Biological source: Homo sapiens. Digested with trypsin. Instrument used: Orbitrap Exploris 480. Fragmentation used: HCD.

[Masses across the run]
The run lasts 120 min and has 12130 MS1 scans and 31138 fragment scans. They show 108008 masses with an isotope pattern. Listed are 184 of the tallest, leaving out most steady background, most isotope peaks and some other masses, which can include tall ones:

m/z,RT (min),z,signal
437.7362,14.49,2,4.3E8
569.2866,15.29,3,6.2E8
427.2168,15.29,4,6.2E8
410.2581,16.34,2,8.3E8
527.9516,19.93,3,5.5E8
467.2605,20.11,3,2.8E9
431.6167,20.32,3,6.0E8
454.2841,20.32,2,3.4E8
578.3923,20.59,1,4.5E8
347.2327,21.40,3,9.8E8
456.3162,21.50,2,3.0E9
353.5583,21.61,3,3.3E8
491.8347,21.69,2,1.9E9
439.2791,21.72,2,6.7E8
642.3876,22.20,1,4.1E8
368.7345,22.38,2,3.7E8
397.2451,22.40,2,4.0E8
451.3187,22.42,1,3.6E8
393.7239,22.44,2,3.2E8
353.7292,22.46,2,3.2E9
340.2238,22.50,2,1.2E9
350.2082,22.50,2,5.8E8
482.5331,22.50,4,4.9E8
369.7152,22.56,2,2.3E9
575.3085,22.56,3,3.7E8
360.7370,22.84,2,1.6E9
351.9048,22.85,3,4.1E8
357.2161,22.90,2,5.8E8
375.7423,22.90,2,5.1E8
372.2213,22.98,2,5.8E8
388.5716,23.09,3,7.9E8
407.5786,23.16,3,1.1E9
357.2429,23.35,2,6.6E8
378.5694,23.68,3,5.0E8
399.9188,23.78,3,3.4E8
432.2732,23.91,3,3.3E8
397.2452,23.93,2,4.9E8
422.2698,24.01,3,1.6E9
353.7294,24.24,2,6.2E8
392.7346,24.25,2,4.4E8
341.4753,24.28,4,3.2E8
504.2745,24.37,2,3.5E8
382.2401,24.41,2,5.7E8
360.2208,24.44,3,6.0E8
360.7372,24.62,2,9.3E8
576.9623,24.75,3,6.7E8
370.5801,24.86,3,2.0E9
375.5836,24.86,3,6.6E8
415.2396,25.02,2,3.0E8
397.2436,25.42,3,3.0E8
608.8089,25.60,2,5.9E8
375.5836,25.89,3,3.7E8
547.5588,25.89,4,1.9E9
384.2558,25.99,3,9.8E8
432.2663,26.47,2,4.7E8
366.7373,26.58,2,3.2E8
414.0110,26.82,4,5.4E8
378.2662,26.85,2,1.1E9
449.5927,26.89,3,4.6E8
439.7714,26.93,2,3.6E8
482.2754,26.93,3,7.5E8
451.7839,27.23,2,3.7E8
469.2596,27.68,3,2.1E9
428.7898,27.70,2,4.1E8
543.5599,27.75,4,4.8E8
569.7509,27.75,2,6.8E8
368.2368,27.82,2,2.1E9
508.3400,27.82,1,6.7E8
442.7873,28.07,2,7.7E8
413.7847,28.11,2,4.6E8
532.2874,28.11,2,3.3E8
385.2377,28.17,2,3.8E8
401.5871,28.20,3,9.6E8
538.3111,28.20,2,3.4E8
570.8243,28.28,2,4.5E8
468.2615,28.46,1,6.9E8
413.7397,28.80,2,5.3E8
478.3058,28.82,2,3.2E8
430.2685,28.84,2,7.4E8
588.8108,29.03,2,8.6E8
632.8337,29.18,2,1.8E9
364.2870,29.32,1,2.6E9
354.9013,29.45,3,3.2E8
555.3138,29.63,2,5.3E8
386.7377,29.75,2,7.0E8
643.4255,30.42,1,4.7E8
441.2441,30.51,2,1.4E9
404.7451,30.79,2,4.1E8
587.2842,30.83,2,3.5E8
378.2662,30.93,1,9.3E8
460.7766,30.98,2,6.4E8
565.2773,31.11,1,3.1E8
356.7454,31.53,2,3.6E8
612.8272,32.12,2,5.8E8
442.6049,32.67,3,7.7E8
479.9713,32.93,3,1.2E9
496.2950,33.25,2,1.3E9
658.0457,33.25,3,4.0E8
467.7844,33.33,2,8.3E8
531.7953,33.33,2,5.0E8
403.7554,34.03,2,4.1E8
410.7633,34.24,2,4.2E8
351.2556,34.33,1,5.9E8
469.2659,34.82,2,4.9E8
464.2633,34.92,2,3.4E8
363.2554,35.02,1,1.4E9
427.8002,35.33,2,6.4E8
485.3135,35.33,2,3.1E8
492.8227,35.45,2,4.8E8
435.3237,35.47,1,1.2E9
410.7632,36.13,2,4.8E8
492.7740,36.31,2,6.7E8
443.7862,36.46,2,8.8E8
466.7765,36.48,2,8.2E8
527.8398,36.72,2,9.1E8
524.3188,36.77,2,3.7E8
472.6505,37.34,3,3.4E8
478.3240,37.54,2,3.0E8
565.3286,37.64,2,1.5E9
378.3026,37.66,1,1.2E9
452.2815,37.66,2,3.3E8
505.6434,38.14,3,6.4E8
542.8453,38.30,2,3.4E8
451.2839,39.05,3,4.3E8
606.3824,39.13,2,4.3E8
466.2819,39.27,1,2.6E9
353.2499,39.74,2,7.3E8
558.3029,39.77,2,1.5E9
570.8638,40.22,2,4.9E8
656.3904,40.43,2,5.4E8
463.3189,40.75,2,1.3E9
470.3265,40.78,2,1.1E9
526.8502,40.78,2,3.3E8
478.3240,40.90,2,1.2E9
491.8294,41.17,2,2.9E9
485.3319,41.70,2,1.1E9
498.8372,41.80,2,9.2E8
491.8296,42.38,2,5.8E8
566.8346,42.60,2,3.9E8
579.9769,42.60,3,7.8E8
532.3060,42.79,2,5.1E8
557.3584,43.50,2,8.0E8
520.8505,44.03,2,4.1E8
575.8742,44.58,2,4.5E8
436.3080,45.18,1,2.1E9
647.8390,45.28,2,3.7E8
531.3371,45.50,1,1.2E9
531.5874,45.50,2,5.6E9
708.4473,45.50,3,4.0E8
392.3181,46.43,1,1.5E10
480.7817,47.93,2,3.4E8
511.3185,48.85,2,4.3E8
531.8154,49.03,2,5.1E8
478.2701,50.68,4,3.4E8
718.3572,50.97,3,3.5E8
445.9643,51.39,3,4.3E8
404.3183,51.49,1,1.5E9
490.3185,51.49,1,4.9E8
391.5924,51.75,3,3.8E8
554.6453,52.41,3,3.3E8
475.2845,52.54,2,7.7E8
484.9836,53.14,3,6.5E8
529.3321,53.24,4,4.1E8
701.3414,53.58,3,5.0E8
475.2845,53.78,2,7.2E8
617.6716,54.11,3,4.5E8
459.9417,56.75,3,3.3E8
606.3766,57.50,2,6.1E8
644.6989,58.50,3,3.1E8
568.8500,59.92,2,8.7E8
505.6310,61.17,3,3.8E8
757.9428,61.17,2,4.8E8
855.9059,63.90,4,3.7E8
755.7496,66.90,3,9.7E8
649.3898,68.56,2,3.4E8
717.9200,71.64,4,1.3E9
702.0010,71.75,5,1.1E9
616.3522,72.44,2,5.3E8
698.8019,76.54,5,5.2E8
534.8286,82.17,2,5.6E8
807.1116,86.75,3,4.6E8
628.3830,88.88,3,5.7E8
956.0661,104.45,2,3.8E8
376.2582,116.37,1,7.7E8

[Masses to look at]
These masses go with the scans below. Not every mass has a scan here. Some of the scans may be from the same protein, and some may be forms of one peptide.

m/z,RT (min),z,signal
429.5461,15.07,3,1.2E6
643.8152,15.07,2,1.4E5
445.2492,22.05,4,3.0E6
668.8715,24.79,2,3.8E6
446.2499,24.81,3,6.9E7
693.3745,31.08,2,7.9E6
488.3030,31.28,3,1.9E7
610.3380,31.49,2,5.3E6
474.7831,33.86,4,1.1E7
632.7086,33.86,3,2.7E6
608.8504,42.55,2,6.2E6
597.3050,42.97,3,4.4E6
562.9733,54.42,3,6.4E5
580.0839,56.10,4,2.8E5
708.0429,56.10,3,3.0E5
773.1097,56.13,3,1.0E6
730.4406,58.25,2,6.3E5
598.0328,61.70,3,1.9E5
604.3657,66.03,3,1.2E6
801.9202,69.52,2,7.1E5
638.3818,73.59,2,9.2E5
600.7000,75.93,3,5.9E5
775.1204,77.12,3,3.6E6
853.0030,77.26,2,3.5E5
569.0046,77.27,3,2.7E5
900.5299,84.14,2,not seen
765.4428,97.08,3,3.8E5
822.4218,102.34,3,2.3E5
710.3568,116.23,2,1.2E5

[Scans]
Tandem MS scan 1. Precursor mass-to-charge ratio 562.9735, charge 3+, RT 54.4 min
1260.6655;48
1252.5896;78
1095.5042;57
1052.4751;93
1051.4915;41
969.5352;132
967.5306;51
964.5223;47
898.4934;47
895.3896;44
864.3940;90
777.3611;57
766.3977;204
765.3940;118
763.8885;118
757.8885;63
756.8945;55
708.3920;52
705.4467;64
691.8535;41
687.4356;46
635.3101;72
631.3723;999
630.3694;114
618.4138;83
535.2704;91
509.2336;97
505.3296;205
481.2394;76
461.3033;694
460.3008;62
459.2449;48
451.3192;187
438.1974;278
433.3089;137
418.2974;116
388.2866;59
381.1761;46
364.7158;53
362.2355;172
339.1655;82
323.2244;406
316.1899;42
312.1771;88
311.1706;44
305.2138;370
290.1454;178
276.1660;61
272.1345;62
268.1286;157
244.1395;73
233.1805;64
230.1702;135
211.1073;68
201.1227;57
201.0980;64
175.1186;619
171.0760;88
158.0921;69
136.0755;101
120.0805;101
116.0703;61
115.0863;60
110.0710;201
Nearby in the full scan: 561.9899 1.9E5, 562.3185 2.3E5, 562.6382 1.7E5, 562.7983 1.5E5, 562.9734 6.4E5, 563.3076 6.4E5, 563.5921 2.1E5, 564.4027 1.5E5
Identified fragments: 175.1186 (y1 +R), 290.1454 (y2 +N[Deamidated]), 635.3101 (y12 2+), 418.2974 (b1 +[TMTpro]-I), 505.3296 (b2 +S), 618.4138 (b3 +I), 705.4467 (b4 +S), 756.8945 (b12 2+), 158.0921 (y1-NH3), 272.1345 (y2-H2O), 777.3611 (y7-NH3), 864.3940 (y8-NH3), 1051.4915 (y10-H2O), 1052.4751 (y10-NH3), 1252.5896 (y12-NH3), 687.4356 (b4-H2O), 120.0805 (F immonium), 305.2138 (cleaved tag)
Peptide matches:
- [TMTpro]-ISISTSGGSFRN[Deamidated]R	almost certain

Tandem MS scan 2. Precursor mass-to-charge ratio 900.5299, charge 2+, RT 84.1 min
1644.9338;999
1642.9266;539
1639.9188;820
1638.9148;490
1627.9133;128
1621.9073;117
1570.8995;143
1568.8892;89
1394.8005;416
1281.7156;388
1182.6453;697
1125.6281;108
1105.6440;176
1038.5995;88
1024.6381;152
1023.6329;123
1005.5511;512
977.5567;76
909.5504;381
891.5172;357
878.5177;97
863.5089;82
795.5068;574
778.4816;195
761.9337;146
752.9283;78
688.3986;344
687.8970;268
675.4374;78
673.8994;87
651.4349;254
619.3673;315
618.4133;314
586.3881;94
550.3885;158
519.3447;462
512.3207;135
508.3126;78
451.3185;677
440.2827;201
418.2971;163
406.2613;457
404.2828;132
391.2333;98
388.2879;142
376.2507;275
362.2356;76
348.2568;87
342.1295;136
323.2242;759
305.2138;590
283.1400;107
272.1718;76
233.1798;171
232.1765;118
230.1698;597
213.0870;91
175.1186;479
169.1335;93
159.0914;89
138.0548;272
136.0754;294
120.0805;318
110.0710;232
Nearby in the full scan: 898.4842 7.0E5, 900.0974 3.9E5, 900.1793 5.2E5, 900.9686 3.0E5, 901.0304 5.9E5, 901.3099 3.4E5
Identified fragments: 175.1186 (y1 +R), 795.5068 (y7), 909.5504 (y8 +N), 1038.5995 (y9 +E), 1125.6281 (y10 +S), 1182.6453 (y11 +G), 1281.7156 (y12 +V), 1394.8005 (y13 +L), 406.2613 (b1 +[TMTpro]-T), 519.3447 (b2 +L), 618.4133 (b3 +V), 675.4374 (b4 +G), 891.5172 (b6 +SE), 1005.5511 (b7 +N), 778.4816 (y7-NH3), 863.5089 (a6), 977.5567 (a7), 508.3126 (internal-PPLTV), 305.2138 (cleaved tag)
Peptide matches:
- [TMTpro]-TLVGSENPPLTVIR	almost certain

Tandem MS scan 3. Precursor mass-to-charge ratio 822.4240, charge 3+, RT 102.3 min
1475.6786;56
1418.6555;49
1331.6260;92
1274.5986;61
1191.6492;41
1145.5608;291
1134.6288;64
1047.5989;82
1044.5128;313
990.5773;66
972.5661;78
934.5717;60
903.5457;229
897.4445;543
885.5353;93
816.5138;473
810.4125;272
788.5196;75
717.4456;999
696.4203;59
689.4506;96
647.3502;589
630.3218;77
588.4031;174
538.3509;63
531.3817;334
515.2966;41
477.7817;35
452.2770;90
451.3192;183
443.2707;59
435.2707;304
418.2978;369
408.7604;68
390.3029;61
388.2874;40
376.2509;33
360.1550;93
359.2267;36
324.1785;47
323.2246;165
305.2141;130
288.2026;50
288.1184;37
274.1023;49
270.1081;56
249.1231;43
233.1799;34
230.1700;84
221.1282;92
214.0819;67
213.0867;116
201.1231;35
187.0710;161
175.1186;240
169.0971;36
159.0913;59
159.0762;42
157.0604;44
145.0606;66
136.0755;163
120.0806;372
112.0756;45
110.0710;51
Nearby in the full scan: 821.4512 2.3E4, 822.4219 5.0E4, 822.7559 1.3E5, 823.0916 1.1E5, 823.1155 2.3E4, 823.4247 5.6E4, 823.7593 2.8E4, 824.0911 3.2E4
Identified fragments: 175.1186 (y1 +R), 288.2026 (y2 +L), 435.2707 (y3 +F), 647.3502 (y5 +PD), 324.1785 (y5 2+), 810.4125 (y6 +Y), 897.4445 (y7 +S), 1044.5128 (y8 +F), 1145.5608 (y9 +T), 1274.5986 (y10 +E), 1331.6260 (y11 +G), 1418.6555 (y12 +S), 1475.6786 (y13 +G), 418.2978 (b1 +[TMTpro]-L), 531.3817 (b2 +I), 588.4031 (b3 +G), 717.4456 (b4 +E), 816.5138 (b5 +V), 903.5457 (b6 +S), 990.5773 (b7 +S), 1047.5989 (b8 +G), 1134.6288 (b9 +S), 1191.6492 (b10 +G), 630.3218 (y5-NH3), 885.5353 (b6-H2O), 972.5661 (b7-H2O), 390.3029 (a1), 689.4506 (a4), 788.5196 (a5), 145.0606 (internal-SG), 159.0762 (internal-GE-CO), 187.0710 (internal-GE), 213.0867 (internal-PD), 221.1282 (internal-TF-CO), 249.1231 (internal-TF), 270.1081 (internal-GET-H2O), 274.1023 (internal-SGE), 288.1184 (internal-GET), 360.1550 (internal-PDF), 120.0806 (F immonium), 136.0755 (Y immonium), 305.2141 (cleaved tag)
Peptide matches:
- [TMTpro]-LIGEVSSGSGETFSYPDFLR	almost certain

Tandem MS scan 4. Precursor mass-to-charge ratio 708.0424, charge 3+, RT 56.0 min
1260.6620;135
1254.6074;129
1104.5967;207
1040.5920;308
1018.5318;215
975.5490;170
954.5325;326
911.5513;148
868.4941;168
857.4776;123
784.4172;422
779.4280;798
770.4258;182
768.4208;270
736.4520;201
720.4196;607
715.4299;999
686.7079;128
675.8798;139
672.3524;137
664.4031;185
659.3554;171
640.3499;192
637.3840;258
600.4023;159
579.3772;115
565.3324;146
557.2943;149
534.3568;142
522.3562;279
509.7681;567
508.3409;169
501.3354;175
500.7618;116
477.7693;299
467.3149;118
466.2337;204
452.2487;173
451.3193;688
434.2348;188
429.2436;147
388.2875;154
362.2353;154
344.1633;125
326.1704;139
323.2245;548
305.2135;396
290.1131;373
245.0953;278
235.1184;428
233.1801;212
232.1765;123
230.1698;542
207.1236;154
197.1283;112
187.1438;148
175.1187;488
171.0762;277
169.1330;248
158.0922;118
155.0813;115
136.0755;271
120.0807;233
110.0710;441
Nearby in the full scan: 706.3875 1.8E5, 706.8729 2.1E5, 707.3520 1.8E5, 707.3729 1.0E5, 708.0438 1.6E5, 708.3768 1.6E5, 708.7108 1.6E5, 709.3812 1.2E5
Identified fragments: 451.3193 (y1 +K[TMTpro]), 784.4172 (y4 +GEM[Oxidation]), 1018.5318 (y6 +PH), 509.7681 (y6 2+), 672.3524 (y9 2+ +PVE), 452.2487 (b1 +[TMTpro]-M[Oxidation]), 565.3324 (b2 +I), 664.4031 (b3 +V), 779.4280 (b4 +D), 975.5490 (b6 +PV), 1104.5967 (b7 +E), 534.3568 (y2-CH4SO), 720.4196 (y4-CH4SO), 857.4776 (y5-CH4SO), 954.5325 (y6-CH4SO), 477.7693 (y6-CH4SO 2+), 500.7618 (y6-H2O 2+), 640.3499 (y9-CH4SO 2+), 501.3354 (b2-CH4SO), 600.4023 (b3-CH4SO), 715.4299 (b4-CH4SO), 911.5513 (b6-CH4SO), 1040.5920 (b7-CH4SO), 686.7079 (precursor-CH4SO 3+), 326.1704 (internal-PVE), 110.0710 (H immonium), 305.2135 (cleaved tag)
Peptide matches:
- [TMTpro]-M[Oxidation]IVDPVEPHGEM[Oxidation]K[TMTpro]	almost certain

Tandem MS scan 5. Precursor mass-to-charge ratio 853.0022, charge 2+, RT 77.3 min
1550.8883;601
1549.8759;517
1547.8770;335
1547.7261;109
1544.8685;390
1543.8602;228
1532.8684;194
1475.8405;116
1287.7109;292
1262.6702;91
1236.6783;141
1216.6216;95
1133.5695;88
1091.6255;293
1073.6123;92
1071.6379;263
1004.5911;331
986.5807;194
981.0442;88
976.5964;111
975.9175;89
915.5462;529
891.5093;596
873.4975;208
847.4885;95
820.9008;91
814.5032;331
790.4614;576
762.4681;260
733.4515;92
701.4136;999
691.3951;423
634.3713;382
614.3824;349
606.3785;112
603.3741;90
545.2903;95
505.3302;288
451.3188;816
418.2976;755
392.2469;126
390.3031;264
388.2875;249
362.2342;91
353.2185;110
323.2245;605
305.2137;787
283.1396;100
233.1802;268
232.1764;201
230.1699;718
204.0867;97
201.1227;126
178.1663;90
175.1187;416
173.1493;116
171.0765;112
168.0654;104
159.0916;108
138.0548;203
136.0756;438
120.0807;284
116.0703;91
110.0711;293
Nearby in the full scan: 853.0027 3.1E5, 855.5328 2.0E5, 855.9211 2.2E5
Identified fragments: 451.3188 (y1 +K[TMTpro]), 614.3824 (y2 +Y), 701.4136 (y3 +S), 814.5032 (y4 +I), 915.5462 (y5 +T), 1071.6379 (y7 +GV), 1287.7109 (y9 +SE), 418.2976 (b1 +[TMTpro]-L), 505.3302 (b2 +S), 634.3713 (b3 +E), 691.3951 (b4 +G), 790.4614 (b5 +V), 891.5093 (b6 +T), 1004.5911 (b7 +I), 1091.6255 (b8 +S), 873.4975 (b6-H2O), 986.5807 (b7-H2O), 1073.6123 (b8-H2O), 1236.6783 (b9-H2O), 390.3031 (a1), 606.3785 (a3), 762.4681 (a5), 976.5964 (a7), 201.1227 (internal-VT), 136.0756 (Y immonium), 305.2137 (cleaved tag)
Peptide matches:
- [TMTpro]-LSEGVTISYK[TMTpro]	almost certain

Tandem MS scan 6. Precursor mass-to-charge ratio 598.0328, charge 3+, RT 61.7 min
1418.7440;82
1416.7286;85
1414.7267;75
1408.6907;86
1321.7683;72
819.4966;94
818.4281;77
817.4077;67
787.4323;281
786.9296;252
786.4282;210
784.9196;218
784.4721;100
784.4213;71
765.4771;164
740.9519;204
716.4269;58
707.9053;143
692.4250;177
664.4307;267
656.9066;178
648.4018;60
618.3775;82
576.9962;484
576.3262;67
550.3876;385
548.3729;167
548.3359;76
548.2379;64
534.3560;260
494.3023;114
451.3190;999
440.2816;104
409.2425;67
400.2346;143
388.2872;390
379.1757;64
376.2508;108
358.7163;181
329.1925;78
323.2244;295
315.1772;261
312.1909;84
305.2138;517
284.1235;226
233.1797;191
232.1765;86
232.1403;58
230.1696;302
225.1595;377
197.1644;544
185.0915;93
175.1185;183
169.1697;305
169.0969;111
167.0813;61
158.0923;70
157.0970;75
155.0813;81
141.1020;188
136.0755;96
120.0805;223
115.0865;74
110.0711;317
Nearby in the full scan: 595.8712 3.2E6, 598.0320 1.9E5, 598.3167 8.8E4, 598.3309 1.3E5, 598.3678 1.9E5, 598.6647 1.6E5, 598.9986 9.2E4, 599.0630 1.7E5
Identified fragments: no assignments
Peptide matches: unassigned

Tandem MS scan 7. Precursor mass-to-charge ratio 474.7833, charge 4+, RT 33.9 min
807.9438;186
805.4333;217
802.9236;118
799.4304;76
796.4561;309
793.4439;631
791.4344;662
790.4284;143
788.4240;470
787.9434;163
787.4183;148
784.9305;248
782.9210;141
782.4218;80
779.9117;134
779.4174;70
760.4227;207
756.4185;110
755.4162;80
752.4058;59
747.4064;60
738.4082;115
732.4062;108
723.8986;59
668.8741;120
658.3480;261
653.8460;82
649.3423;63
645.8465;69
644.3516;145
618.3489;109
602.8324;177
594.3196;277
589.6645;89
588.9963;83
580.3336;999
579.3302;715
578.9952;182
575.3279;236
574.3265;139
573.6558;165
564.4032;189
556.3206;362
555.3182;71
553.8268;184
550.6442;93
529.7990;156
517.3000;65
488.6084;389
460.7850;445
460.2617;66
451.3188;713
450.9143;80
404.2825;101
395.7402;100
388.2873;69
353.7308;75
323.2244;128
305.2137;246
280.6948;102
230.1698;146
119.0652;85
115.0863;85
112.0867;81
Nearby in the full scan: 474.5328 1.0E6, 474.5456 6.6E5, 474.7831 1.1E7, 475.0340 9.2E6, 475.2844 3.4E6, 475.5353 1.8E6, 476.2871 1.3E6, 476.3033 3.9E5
Identified fragments: 451.3188 (y1 +K[TMTpro]), 564.4032 (y2 +I), 553.8268 (y6 2+), 618.3489 (y7 2+ +E), 668.8741 (y8 2+ +T), 404.2825 (b1 +[TMTpro]-V), 280.6948 (b2 2+ +R), 395.7402 (b4 2+ +TE), 460.2617 (b5 2+ +E), 602.8324 (b7 2+ +RE), 738.4082 (y9-NH3 2+), 529.7990 (b6-NH3 2+), 594.3196 (b7-NH3 2+), 658.3480 (b8-NH3 2+), 112.0867 (R-NH3 immonium), 305.2137 (cleaved tag)
Peptide matches:
- [TMTpro]-VRTEEREQIK[TMTpro]	almost certain

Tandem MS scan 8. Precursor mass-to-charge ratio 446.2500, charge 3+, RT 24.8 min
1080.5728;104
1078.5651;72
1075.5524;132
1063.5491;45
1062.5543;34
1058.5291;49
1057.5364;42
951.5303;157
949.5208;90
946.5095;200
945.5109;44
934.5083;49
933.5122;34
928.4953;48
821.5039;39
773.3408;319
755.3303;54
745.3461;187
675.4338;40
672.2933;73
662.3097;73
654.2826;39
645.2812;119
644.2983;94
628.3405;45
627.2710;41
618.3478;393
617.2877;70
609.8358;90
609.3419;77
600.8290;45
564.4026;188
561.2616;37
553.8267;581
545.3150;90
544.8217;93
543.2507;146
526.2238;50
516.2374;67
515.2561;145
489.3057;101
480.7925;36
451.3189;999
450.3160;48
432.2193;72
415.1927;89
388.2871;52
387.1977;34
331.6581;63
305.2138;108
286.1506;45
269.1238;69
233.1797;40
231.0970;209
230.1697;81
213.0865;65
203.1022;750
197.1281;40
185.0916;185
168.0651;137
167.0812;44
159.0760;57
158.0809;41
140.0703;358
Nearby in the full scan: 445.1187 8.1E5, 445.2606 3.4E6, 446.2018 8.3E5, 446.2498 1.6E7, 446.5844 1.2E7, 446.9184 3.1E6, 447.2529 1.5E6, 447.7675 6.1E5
Against scan 7, the neutral mass is about 559.38 Da lighter. The peaks in common include scan 7's y1, y2, y6 2+ and y7 2+.
Identified fragments: 451.3189 (y1 +K[TMTpro]), 564.4026 (y2 +I), 821.5039 (y4 +EQ), 489.3057 (y5 2+ +R), 553.8267 (y6 2+ +E), 618.3478 (y7 2+ +E), 231.0970 (b2 +TE), 516.2374 (b4 +ER), 645.2812 (b5 +E), 773.3408 (b6 +Q), 675.4338 (y3-NH3), 480.7925 (y5-NH3 2+), 544.8217 (y6-H2O 2+), 545.3150 (y6-NH3 2+), 609.3419 (y7-H2O 2+), 609.8358 (y7-NH3 2+), 213.0865 (b2-H2O), 627.2710 (b5-H2O), 755.3303 (b6-H2O), 203.1022 (a2), 617.2877 (a5), 745.3461 (a6), 286.1506 (internal-ER), 415.1927 (internal-EER), 543.2507 (internal-EREQ), 305.2138 (cleaved tag)
Peptide matches:
- TEEREQIK[TMTpro]	almost certain

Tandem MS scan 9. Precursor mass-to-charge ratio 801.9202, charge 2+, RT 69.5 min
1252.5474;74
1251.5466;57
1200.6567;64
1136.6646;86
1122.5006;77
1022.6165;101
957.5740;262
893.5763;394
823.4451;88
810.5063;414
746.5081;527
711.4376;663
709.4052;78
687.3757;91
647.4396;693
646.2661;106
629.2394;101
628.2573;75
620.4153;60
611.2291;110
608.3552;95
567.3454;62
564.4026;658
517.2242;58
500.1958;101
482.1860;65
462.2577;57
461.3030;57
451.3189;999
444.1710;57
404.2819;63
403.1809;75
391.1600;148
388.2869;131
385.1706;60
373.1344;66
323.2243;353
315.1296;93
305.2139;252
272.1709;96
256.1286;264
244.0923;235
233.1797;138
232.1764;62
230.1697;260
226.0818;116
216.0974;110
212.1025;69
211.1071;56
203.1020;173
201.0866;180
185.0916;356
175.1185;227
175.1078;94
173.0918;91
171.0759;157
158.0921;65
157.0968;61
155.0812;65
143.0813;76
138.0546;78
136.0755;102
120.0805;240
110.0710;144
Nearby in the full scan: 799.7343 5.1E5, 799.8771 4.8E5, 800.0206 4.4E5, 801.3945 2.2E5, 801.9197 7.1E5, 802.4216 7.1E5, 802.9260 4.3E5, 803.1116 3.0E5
Identified fragments: 451.3189 (y1 +K[TMTpro]), 564.4026 (y2 +L), 711.4376 (y3 +M[Oxidation]), 810.5063 (y4 +V), 957.5740 (y5 +F), 1200.6567 (y7 +NE), 203.1020 (b2 +TT), 403.1809 (b4 +AE), 517.2242 (b5 +N), 646.2661 (b6 +E), 647.4396 (y3-CH4SO), 746.5081 (y4-CH4SO), 893.5763 (y5-CH4SO), 1022.6165 (y6-CH4SO), 1136.6646 (y7-CH4SO), 185.0916 (b2-H2O), 256.1286 (b3-H2O), 385.1706 (b4-H2O), 500.1958 (b5-NH3), 628.2573 (b6-H2O), 629.2394 (b6-NH3), 175.1078 (a2), 155.0812 (internal-TA-H2O), 173.0918 (internal-TA), 201.0866 (internal-AE), 216.0974 (internal-EN-CO), 226.0818 (internal-EN-H2O), 244.0923 (internal-EN), 315.1296 (internal-AEN), 373.1344 (internal-ENE), 391.1600 (internal-NEF), 444.1710 (internal-AENE), 120.0805 (F immonium), 305.2139 (cleaved tag)
Peptide matches:
- TTAENEFVM[Oxidation]LK[TMTpro]	almost certain

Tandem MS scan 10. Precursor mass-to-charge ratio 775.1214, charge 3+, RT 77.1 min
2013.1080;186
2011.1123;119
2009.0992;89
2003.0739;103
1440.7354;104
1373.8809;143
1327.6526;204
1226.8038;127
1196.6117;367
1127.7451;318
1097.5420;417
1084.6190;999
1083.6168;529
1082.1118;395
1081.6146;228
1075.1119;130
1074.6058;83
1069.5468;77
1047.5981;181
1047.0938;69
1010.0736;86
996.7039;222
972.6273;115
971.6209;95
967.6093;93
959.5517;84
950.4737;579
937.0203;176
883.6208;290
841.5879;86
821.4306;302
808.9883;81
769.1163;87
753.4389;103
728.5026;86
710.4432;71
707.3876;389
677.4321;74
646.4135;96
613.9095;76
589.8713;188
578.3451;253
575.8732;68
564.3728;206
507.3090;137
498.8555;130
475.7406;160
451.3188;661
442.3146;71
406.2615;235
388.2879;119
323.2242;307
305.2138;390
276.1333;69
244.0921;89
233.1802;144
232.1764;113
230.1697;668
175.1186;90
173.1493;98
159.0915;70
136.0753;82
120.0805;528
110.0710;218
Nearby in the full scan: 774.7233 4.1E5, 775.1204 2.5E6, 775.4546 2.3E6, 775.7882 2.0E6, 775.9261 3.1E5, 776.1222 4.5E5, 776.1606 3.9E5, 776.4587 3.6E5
Identified fragments: 451.3188 (y1 +K[TMTpro]), 883.6208 (y2 +K[TMTpro]), 442.3146 (y2 2+), 996.7039 (y3 +L), 498.8555 (y3 2+), 1127.7451 (y4 +M), 564.3728 (y4 2+), 1226.8038 (y5 +V), 613.9095 (y5 2+), 1373.8809 (y6 +F), 808.9883 (y8 2+ +NE), 959.5517 (y11 2+ +TAE), 406.2615 (b1 +[TMTpro]-T), 507.3090 (b2 +T), 578.3451 (b3 +A), 707.3876 (b4 +E), 821.4306 (b5 +N), 950.4737 (b6 +E), 1097.5420 (b7 +F), 1196.6117 (b8 +V), 1327.6526 (b9 +M), 1440.7354 (b10 +L), 937.0203 (b11 2+ +K[TMTpro]), 1069.5468 (a7), 769.1163 (precursor-H2O 3+), 244.0921 (internal-EN), 677.4321 (internal-MLK[TMTpro]), 120.0805 (F immonium), 305.2138 (cleaved tag)
Peptide matches:
- [TMTpro]-TTAENEFVMLK[TMTpro]K[TMTpro]	almost certain

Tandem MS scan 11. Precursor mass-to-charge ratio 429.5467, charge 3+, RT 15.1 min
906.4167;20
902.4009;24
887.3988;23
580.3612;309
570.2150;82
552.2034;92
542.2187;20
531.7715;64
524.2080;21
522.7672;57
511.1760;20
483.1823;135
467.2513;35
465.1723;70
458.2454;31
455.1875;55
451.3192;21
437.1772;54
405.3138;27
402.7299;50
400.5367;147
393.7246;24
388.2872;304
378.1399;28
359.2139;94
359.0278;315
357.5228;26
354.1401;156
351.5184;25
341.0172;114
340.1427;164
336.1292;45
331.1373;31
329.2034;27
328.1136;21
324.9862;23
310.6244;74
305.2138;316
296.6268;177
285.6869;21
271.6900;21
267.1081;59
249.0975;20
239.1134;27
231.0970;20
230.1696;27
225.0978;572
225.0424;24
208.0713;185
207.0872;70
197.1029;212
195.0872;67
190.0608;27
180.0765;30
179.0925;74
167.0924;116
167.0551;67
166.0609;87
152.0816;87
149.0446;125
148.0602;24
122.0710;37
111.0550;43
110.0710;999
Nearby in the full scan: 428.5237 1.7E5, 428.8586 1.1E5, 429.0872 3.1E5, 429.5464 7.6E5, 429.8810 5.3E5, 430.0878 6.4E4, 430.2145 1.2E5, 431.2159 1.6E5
Identified fragments: 148.0602 (y1 +E), 580.3612 (y2 +K[TMTpro]), 359.2139 (y3 2+ +H), 402.7299 (y4 2+ +S), 467.2513 (y5 2+ +E), 531.7715 (y6 2+ +E), 400.5367 (y7 3+ +H), 225.0978 (b2 +SH), 354.1401 (b3 +E), 483.1823 (b4 +E), 570.2150 (b5 +S), 393.7246 (y4-H2O 2+), 458.2454 (y5-H2O 2+), 522.7672 (y6-H2O 2+), 207.0872 (b2-H2O), 336.1292 (b3-H2O), 465.1723 (b4-H2O), 552.2034 (b5-H2O), 197.1029 (a2), 455.1875 (a4), 542.2187 (a5), 239.1134 (internal-HE-CO), 249.0975 (internal-HE-H2O), 267.1081 (internal-HE), 110.0710 (H immonium), 305.2138 (cleaved tag)
Peptide matches:
- SHEESHK[TMTpro]E	almost certain

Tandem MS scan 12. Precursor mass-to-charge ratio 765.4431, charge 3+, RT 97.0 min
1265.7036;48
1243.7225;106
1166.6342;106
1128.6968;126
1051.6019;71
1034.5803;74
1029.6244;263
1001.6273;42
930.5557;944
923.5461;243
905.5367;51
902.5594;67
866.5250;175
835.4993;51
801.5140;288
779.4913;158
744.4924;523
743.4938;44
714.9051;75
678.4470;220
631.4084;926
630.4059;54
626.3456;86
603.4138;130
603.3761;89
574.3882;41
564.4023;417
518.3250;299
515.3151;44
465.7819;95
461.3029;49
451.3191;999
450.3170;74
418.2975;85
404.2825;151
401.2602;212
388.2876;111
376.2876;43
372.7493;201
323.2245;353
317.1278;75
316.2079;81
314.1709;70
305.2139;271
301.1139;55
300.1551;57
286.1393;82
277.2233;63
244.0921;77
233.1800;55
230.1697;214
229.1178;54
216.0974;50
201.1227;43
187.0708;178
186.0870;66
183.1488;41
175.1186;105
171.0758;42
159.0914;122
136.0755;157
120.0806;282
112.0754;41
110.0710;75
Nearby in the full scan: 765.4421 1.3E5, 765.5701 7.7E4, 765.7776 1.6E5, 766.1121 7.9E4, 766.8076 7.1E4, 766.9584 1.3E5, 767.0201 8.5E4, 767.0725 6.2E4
Identified fragments: 451.3191 (y1 +K[TMTpro]), 564.4023 (y2 +L), 678.4470 (y3 +N), 779.4913 (y4 +T), 866.5250 (y5 +S), 923.5461 (y6 +G), 1051.6019 (y7 +Q), 1166.6342 (y8 +D), 1265.7036 (y9 +V), 404.2825 (b1 +[TMTpro]-V), 518.3250 (b2 +N), 631.4084 (b3 +I), 744.4924 (b4 +I), 801.5140 (b5 +G), 930.5557 (b6 +E), 1029.6244 (b7 +V), 1128.6968 (b8 +V), 1243.7225 (b9 +D), 905.5367 (y6-H2O), 1034.5803 (y7-NH3), 376.2876 (a1), 603.4138 (a3), 902.5594 (a6), 1001.6273 (a7), 186.0870 (internal-QG), 187.0708 (internal-GE), 201.1227 (internal-EV-CO), 216.0974 (internal-TN), 229.1178 (internal-EV), 244.0921 (internal-DQ), 286.1393 (internal-GEV), 300.1551 (internal-IGE), 301.1139 (internal-DQG), 314.1709 (internal-VVD), 305.2139 (cleaved tag)
Peptide matches:
- [TMTpro]-VNIIGEVVDQGSTNLK[TMTpro]	almost certain

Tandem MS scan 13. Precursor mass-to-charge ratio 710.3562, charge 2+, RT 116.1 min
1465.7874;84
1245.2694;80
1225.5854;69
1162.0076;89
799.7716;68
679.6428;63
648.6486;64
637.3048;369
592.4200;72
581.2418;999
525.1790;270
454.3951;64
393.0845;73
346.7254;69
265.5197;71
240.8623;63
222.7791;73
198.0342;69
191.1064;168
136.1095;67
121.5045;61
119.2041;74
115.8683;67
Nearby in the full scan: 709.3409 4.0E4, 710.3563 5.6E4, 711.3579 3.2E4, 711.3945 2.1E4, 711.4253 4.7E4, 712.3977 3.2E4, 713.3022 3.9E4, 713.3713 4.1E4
Identified fragments: no assignments
Peptide matches: unknown

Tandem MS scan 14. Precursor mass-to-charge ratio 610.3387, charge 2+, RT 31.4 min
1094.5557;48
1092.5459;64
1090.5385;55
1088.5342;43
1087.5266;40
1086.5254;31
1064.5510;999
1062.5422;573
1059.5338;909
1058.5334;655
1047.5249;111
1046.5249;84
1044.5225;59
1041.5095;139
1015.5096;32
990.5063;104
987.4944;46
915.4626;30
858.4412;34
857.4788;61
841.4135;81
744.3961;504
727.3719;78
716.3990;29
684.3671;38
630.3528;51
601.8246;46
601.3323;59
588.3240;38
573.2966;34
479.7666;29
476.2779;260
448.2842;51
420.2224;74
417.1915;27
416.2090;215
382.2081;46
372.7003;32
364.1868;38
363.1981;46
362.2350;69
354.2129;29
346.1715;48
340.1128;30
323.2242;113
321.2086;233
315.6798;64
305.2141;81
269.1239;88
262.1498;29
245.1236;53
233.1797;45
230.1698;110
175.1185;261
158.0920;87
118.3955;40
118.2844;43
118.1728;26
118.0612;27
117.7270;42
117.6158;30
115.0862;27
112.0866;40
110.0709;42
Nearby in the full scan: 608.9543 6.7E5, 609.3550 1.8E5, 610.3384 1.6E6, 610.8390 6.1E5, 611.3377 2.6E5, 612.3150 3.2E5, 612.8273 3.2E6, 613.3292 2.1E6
Identified fragments: 175.1185 (y1 +R), 262.1498 (y2 +S), 363.1981 (y3 +T), 372.7003 (y7 2+), 858.4412 (y8 +N), 362.2350 (b1 +[TMTpro]-G), 476.2779 (b2 +N), 630.3528 (b4 +PG), 744.3961 (b5 +N), 857.4788 (b6 +I), 158.0920 (y1-NH3), 245.1236 (y2-NH3), 346.1715 (y3-NH3), 573.2966 (y5-NH3), 364.1868 (y7-NH3 2+), 841.4135 (y8-NH3), 727.3719 (b5-NH3), 448.2842 (a2), 716.3990 (a5), 601.3323 (precursor-H2O 2+), 601.8246 (precursor-NH3 2+), 269.1239 (internal-NPG), 382.2081 (internal-PGNI), 112.0866 (R-NH3 immonium), 305.2141 (cleaved tag)
Peptide matches:
- [TMTpro]-GNPGNITSR	almost certain

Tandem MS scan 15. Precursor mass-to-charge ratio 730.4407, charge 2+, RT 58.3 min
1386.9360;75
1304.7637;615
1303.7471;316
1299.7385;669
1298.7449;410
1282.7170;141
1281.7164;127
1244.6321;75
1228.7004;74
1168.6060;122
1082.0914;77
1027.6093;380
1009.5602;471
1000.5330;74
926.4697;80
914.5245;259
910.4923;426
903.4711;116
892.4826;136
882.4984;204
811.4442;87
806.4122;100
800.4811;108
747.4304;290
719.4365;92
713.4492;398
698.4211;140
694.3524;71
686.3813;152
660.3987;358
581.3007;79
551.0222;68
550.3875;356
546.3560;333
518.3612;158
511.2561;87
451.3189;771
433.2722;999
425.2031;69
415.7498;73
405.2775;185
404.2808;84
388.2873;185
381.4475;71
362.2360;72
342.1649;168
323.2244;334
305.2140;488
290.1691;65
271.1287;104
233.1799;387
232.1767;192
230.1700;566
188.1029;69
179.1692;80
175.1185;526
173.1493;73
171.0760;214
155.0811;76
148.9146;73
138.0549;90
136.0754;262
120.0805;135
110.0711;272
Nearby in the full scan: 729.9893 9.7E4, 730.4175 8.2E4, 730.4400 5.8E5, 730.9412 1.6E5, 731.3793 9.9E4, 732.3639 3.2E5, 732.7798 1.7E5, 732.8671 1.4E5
Identified fragments: 451.3189 (y1 +K[TMTpro]), 550.3875 (y2 +V), 713.4492 (y3 +Y), 800.4811 (y4 +S), 914.5245 (y5 +N), 1027.6093 (y6 +I), 433.2722 (b1 +[TMTpro]-Q), 546.3560 (b2 +I), 660.3987 (b3 +N), 747.4304 (b4 +S), 910.4923 (b5 +Y), 1009.5602 (b6 +V), 892.4826 (b5-H2O), 405.2775 (a1), 518.3612 (a2), 719.4365 (a4), 882.4984 (a5), 136.0754 (Y immonium), 305.2140 (cleaved tag)
Peptide matches:
- [TMTpro]-QINSYVK[TMTpro]	almost certain

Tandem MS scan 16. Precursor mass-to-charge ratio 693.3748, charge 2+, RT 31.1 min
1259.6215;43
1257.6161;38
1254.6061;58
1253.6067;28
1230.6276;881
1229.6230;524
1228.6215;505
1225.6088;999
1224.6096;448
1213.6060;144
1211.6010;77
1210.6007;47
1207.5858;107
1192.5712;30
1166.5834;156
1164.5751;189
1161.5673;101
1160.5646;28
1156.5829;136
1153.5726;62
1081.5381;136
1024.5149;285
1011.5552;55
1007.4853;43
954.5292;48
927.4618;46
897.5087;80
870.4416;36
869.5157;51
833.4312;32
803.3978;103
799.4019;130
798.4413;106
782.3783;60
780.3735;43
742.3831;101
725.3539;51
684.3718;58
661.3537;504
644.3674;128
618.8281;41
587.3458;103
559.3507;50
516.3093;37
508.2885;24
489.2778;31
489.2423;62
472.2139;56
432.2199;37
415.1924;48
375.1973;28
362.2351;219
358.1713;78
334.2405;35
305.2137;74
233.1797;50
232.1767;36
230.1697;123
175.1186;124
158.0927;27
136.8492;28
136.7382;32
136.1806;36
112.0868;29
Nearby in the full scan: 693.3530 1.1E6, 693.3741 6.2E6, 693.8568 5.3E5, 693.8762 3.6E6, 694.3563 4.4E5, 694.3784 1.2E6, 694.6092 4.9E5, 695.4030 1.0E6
Identified fragments: 175.1186 (y1 +R), 375.1973 (y3 +P[Oxidation]S), 432.2199 (y4 +G), 489.2423 (y5 +G), 742.3831 (y8 +PGV), 799.4019 (y9 +G), 870.4416 (y10 +A), 927.4618 (y11 +G), 1024.5149 (y12 +P), 362.2351 (b1 +[TMTpro]-G), 516.3093 (b3 +PG), 587.3458 (b4 +A), 644.3674 (b5 +G), 798.4413 (b7 +PG), 897.5087 (b8 +V), 954.5292 (b9 +G), 1011.5552 (b10 +G), 158.0927 (y1-NH3), 358.1713 (y3-NH3), 415.1924 (y4-NH3), 472.2139 (y5-NH3), 725.3539 (y8-NH3), 782.3783 (y9-NH3), 1007.4853 (y12-NH3), 334.2405 (a1), 559.3507 (a4), 869.5157 (a8), 684.3718 (precursor-H2O 2+), 112.0868 (R-NH3 immonium), 305.2137 (cleaved tag)
Peptide matches:
- [TMTpro]-GPGAGPGVGGP[Oxidation]SR	more likely than not

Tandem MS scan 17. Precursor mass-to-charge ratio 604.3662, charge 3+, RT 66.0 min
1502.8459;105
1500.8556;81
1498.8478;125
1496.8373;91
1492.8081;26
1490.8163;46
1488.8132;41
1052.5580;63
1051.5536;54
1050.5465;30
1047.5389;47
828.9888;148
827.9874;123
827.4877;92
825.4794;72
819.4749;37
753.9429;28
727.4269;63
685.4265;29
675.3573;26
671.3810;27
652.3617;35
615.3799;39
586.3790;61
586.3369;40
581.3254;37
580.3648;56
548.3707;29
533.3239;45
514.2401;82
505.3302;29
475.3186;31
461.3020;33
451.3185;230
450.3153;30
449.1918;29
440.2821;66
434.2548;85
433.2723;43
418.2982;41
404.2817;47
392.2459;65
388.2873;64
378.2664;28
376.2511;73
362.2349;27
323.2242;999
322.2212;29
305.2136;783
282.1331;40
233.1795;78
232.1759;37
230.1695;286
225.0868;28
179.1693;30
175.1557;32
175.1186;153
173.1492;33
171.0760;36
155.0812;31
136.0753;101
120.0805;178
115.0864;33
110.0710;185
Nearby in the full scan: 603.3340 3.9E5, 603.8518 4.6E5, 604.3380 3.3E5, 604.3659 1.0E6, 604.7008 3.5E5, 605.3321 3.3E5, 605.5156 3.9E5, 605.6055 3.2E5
Identified fragments: 451.3185 (y1 +K[TMTpro]), 580.3648 (y2 +E), 727.4269 (y3 +F), 434.2548 (b1 +[TMTpro]-E), 581.3254 (b2 +F), 652.3617 (b3 +A), 120.0805 (F immonium), 305.2136 (cleaved tag)
Peptide matches:
- [TMTpro]-EFAK[TMTpro]FEK[TMTpro]	highly likely

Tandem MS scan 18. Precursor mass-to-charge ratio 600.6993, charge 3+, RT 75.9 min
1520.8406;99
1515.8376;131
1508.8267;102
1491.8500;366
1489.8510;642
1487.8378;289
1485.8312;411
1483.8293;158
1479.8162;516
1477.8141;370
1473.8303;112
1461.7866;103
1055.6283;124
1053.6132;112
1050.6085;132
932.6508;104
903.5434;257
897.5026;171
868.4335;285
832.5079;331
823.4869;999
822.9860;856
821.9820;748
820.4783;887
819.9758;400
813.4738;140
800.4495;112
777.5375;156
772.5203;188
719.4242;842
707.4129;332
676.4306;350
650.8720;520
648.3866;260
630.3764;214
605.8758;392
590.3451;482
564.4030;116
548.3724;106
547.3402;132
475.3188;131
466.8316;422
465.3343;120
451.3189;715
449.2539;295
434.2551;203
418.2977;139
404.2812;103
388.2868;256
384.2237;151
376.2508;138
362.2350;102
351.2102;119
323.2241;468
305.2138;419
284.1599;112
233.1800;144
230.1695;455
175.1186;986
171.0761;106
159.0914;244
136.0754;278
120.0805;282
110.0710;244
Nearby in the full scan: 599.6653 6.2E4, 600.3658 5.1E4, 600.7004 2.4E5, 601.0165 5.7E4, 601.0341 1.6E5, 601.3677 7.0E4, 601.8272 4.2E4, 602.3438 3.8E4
Identified fragments: 175.1186 (y1 +R), 932.6508 (y5), 466.8316 (y5 2+), 605.8758 (y7 2+ +YD), 362.2350 (b1 +[TMTpro]-G), 475.3188 (b2 +I), 590.3451 (b3 +D), 868.4335 (b5 +YD), 650.8720 (b6 2+ +K[TMTpro]), 707.4129 (b7 2+ +L), 136.0754 (Y immonium), 305.2138 (cleaved tag)
Peptide matches:
- [TMTpro]-GIDYDK[TMTpro]LIVR	almost certain

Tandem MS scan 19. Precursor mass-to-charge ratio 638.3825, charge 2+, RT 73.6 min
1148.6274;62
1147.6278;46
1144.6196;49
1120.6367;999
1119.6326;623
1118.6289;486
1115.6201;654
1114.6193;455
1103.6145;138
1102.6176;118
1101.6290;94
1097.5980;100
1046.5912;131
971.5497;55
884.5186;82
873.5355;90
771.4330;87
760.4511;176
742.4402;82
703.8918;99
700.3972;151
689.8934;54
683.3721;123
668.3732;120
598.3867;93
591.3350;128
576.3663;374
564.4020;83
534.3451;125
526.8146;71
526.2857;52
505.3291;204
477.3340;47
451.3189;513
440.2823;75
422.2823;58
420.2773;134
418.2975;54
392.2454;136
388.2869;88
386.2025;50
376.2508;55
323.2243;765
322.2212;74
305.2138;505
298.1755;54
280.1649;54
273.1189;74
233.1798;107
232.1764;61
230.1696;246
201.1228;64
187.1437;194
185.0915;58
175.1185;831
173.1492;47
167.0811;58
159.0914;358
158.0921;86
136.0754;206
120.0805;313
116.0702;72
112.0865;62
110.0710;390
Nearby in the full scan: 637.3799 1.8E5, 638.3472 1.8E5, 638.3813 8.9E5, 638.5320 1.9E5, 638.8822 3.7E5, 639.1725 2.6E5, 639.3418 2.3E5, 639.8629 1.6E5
Identified fragments: 175.1185 (y1 +R), 700.3972 (y6), 771.4330 (y7 +A), 884.5186 (y8 +L), 392.2454 (b1 +[TMTpro]-S), 505.3291 (b2 +L), 576.3663 (b3 +A), 760.4511 (b5 +PS), 873.5355 (b6 +L), 158.0921 (y1-NH3), 273.1189 (y2-NH3), 386.2025 (y3-NH3), 683.3721 (y6-NH3), 742.4402 (b5-H2O), 477.3340 (a2), 280.1649 (internal-PSL-H2O), 298.1755 (internal-PSL), 526.2857 (internal-PSLLD), 112.0865 (R-NH3 immonium), 305.2138 (cleaved tag)
Peptide matches:
- [TMTpro]-SLAPSLLDR	almost certain

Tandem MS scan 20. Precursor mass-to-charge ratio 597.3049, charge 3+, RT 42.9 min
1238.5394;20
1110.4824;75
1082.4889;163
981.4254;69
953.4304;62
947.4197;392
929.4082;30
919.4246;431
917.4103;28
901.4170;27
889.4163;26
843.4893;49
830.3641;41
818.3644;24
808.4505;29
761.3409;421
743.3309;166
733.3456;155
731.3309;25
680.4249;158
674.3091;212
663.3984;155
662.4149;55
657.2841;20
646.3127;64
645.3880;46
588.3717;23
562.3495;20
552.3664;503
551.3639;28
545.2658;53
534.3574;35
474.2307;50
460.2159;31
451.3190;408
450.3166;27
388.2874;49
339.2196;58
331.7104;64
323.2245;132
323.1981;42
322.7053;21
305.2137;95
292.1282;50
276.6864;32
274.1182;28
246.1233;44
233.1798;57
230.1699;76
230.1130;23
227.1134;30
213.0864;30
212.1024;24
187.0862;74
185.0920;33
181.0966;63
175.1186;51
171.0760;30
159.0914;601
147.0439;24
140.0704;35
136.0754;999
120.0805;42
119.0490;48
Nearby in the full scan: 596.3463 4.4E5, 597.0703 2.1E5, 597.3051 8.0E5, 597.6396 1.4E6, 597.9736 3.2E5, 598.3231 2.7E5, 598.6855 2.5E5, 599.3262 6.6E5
Identified fragments: 451.3190 (y1 +K[TMTpro]), 552.3664 (y2 +T), 276.6864 (y2 2+), 680.4249 (y3 +Q), 843.4893 (y4 +Y), 474.2307 (b4), 545.2658 (b5 +A), 674.3091 (b6 +E), 761.3409 (b7 +S), 947.4197 (b8 +W), 1110.4824 (b9 +Y), 1238.5394 (b10 +Q), 534.3574 (y2-H2O), 662.4149 (y3-H2O), 663.3984 (y3-NH3), 331.7104 (y3-H2O 2+), 227.1134 (b2-NH3), 657.2841 (b6-NH3), 743.3309 (b7-H2O), 929.4082 (b8-H2O), 646.3127 (a6), 733.3456 (a7), 919.4246 (a8), 1082.4889 (a9), 212.1024 (internal-QT-H2O), 230.1130 (internal-QT), 246.1233 (internal-SW-CO), 274.1182 (internal-SW), 292.1282 (internal-YQ), 136.0754 (Y immonium), 159.0914 (W immonium), 305.2137 (cleaved tag)
Peptide matches:
- SRTEAESWYQTK[TMTpro]	almost certain

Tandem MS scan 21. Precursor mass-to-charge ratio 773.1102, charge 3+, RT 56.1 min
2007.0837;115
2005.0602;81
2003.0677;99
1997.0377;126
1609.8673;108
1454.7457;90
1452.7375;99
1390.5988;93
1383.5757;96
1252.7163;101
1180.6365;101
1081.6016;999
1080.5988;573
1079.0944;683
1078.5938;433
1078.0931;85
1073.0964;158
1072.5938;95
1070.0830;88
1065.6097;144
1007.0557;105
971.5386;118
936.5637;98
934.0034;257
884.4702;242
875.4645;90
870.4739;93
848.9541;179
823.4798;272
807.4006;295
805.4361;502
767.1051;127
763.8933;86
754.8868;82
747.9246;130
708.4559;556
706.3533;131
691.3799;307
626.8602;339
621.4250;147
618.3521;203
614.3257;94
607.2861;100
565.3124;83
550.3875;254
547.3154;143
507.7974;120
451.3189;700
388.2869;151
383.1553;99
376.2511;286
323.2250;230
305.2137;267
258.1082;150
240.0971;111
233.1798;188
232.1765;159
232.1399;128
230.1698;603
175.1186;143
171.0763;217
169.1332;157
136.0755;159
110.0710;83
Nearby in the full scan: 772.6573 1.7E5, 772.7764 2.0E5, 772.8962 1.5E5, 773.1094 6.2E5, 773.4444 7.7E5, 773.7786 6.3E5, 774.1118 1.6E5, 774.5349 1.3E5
Identified fragments: 451.3189 (y1 +K[TMTpro]), 550.3875 (y2 +V), 621.4250 (y3 +A), 708.4559 (y4 +S), 823.4798 (y5 +D), 936.5637 (y6 +I), 1065.6097 (y7 +E), 1180.6365 (y8 +D), 971.5386 (y13 2+), 376.2511 (b1 +[TMTpro]-A), 547.3154 (b3 +GN), 618.3521 (b4 +A), 1252.7163 (b7 +SK[TMTpro]D), 626.8602 (b7 2+), 691.3799 (b8 2+ +E), 747.9246 (b9 2+ +I), 1609.8673 (b10 +D), 805.4361 (b10 2+), 848.9541 (b11 2+ +S), 884.4702 (b12 2+ +A), 934.0034 (b13 2+ +V), 875.4645 (b12-H2O 2+), 767.1051 (precursor-H2O 3+), 305.2137 (cleaved tag)
Peptide matches:
- [TMTpro]-AGNASK[TMTpro]DEIDSAVK[TMTpro]	almost certain

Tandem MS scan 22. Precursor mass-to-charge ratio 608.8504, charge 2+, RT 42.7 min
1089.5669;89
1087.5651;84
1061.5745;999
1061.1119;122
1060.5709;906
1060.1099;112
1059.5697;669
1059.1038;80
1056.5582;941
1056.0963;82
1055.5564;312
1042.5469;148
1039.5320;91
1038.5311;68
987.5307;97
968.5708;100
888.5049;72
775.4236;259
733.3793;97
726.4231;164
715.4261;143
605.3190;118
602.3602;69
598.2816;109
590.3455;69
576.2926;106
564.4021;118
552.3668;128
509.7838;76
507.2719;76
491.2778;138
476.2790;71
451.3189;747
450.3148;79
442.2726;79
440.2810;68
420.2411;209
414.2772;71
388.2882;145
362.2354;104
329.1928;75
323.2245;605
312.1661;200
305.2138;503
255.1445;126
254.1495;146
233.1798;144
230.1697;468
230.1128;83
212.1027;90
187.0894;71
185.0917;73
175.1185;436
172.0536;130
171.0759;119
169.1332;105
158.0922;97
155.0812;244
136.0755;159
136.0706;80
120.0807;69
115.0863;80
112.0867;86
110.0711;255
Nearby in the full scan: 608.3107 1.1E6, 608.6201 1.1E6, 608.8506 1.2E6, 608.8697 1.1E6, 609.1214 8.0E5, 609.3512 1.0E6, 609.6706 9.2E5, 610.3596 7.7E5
Identified fragments: 175.1185 (y1 +R), 329.1928 (y3 +GP), 442.2726 (y4 +I), 726.4231 (y7 +VGQ), 362.2354 (b1 +[TMTpro]-G), 491.2778 (b2 +E), 590.3455 (b3 +V), 775.4236 (b5 +GQ), 888.5049 (b6 +I), 158.0922 (y1-NH3), 255.1445 (y2-NH3), 312.1661 (y3-NH3), 112.0867 (R-NH3 immonium), 305.2138 (cleaved tag)
Peptide matches:
- [TMTpro]-GEVGQIGPR	highly likely

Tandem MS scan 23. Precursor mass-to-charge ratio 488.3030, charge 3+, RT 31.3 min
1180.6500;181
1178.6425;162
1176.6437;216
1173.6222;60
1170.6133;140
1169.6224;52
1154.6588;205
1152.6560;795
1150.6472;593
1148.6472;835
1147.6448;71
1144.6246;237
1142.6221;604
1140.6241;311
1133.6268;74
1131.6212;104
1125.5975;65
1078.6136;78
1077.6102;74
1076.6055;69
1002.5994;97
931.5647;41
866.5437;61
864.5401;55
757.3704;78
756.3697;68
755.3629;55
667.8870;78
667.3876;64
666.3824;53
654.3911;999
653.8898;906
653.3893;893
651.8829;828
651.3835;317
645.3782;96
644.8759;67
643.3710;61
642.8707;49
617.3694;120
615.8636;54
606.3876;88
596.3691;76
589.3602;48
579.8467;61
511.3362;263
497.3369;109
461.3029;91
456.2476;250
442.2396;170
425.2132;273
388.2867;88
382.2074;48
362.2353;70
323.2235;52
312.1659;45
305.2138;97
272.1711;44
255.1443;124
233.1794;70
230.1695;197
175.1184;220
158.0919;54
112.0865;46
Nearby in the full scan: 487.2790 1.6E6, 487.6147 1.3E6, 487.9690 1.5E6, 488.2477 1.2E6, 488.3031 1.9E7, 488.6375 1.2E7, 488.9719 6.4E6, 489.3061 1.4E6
Identified fragments: 175.1184 (y1 +R), 272.1711 (y2 +P), 442.2396 (y4 +P[Oxidation]G), 931.5647 (y6 +GK[TMTpro]), 1002.5994 (y7 +A), 362.2353 (b1 +[TMTpro]-G), 461.3029 (b2 +V), 589.3602 (b4 +AG), 511.3362 (b5 2+ +K[TMTpro]), 596.3691 (b7 2+ +P[Oxidation]G), 158.0919 (y1-NH3), 255.1443 (y2-NH3), 312.1659 (y3-NH3), 425.2132 (y4-NH3), 112.0865 (R-NH3 immonium), 305.2138 (cleaved tag)
Peptide matches:
- [TMTpro]-GVAGK[TMTpro]P[Oxidation]GPR	about even

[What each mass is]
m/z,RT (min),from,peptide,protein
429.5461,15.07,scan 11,SHEESHK[TMTpro]E,S100A8
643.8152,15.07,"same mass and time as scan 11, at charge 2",SHEESHK[TMTpro]E,S100A8
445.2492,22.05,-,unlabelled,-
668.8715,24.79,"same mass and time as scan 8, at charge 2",TEEREQIK[TMTpro],"KRT5 (or a close relative), a contaminant"
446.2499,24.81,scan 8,TEEREQIK[TMTpro],"KRT5 (or a close relative), a contaminant"
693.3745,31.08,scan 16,[TMTpro]-GPGAGPGVGGP[Oxidation]SR (uncertain),"EMILIN1, if the peptide is right"
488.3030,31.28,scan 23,[TMTpro]-GVAGK[TMTpro]P[Oxidation]GPR (only a guess),"COL11A1, if the peptide is right"
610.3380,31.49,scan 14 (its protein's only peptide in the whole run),[TMTpro]-GNPGNITSR,ACAA1 (rests on one peptide)
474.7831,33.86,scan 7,[TMTpro]-VRTEEREQIK[TMTpro],"KRT5 (or a close relative), a contaminant"
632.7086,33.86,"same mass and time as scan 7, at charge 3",[TMTpro]-VRTEEREQIK[TMTpro],"KRT5 (or a close relative), a contaminant"
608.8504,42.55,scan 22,[TMTpro]-GEVGQIGPR,COL11A1
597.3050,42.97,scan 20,SRTEAESWYQTK[TMTpro],"KRT5 (or a close relative), a contaminant"
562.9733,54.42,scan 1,[TMTpro]-ISISTSGGSFRN[Deamidated]R,"KRT5 (or a close relative), a contaminant"
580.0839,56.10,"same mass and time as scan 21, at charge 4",[TMTpro]-AGNASK[TMTpro]DEIDSAVK[TMTpro],WARS1
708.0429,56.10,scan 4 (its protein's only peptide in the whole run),[TMTpro]-M[Oxidation]IVDPVEPHGEM[Oxidation]K[TMTpro],TRIM28 (rests on one peptide)
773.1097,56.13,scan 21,[TMTpro]-AGNASK[TMTpro]DEIDSAVK[TMTpro],WARS1
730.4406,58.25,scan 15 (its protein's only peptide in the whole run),[TMTpro]-QINSYVK[TMTpro],SERPINA6 (rests on one peptide)
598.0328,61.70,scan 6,unlabelled,-
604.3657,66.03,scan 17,[TMTpro]-EFAK[TMTpro]FEK[TMTpro],ITGB1
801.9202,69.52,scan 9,TTAENEFVM[Oxidation]LK[TMTpro],"KRT5 (or a close relative), a contaminant"
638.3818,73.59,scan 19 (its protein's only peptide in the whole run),[TMTpro]-SLAPSLLDR,TMEM167A (rests on one peptide)
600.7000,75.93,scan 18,[TMTpro]-GIDYDK[TMTpro]LIVR,WARS1
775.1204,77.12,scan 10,[TMTpro]-TTAENEFVMLK[TMTpro]K[TMTpro],"KRT5 (or a close relative), a contaminant"
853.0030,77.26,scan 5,[TMTpro]-LSEGVTISYK[TMTpro],ITGB1
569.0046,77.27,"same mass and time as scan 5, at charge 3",[TMTpro]-LSEGVTISYK[TMTpro],ITGB1
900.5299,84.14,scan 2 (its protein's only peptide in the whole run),[TMTpro]-TLVGSENPPLTVIR,IQGAP2 (rests on one peptide)
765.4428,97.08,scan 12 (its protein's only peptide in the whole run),[TMTpro]-VNIIGEVVDQGSTNLK[TMTpro],ADD3 (rests on one peptide)
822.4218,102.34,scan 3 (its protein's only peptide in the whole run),[TMTpro]-LIGEVSSGSGETFSYPDFLR,AIF1 (rests on one peptide)
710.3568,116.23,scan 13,unlabelled,-

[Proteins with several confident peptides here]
- Scans 1, 7, 8, 9, 10 and 20: 6 peptides of Keratin, type II cytoskeletal 5 (KRT5, P13647), a common contaminant. These scans cover residues 74-86, 164-173, 266-277 and 353-364 of its 590 residues. 2 of the peptides could also come from a close relative.
- Scans 5 and 17: 2 peptides of Integrin beta-1 (ITGB1, P05556). These scans cover residues 389-398 and 762-768 of its 798 residues.
- Scans 18 and 21: 2 peptides of Tryptophan--tRNA ligase, cytoplasmic (WARS1, P23381). These scans cover residues 28-41 and 97-106 of its 471 residues.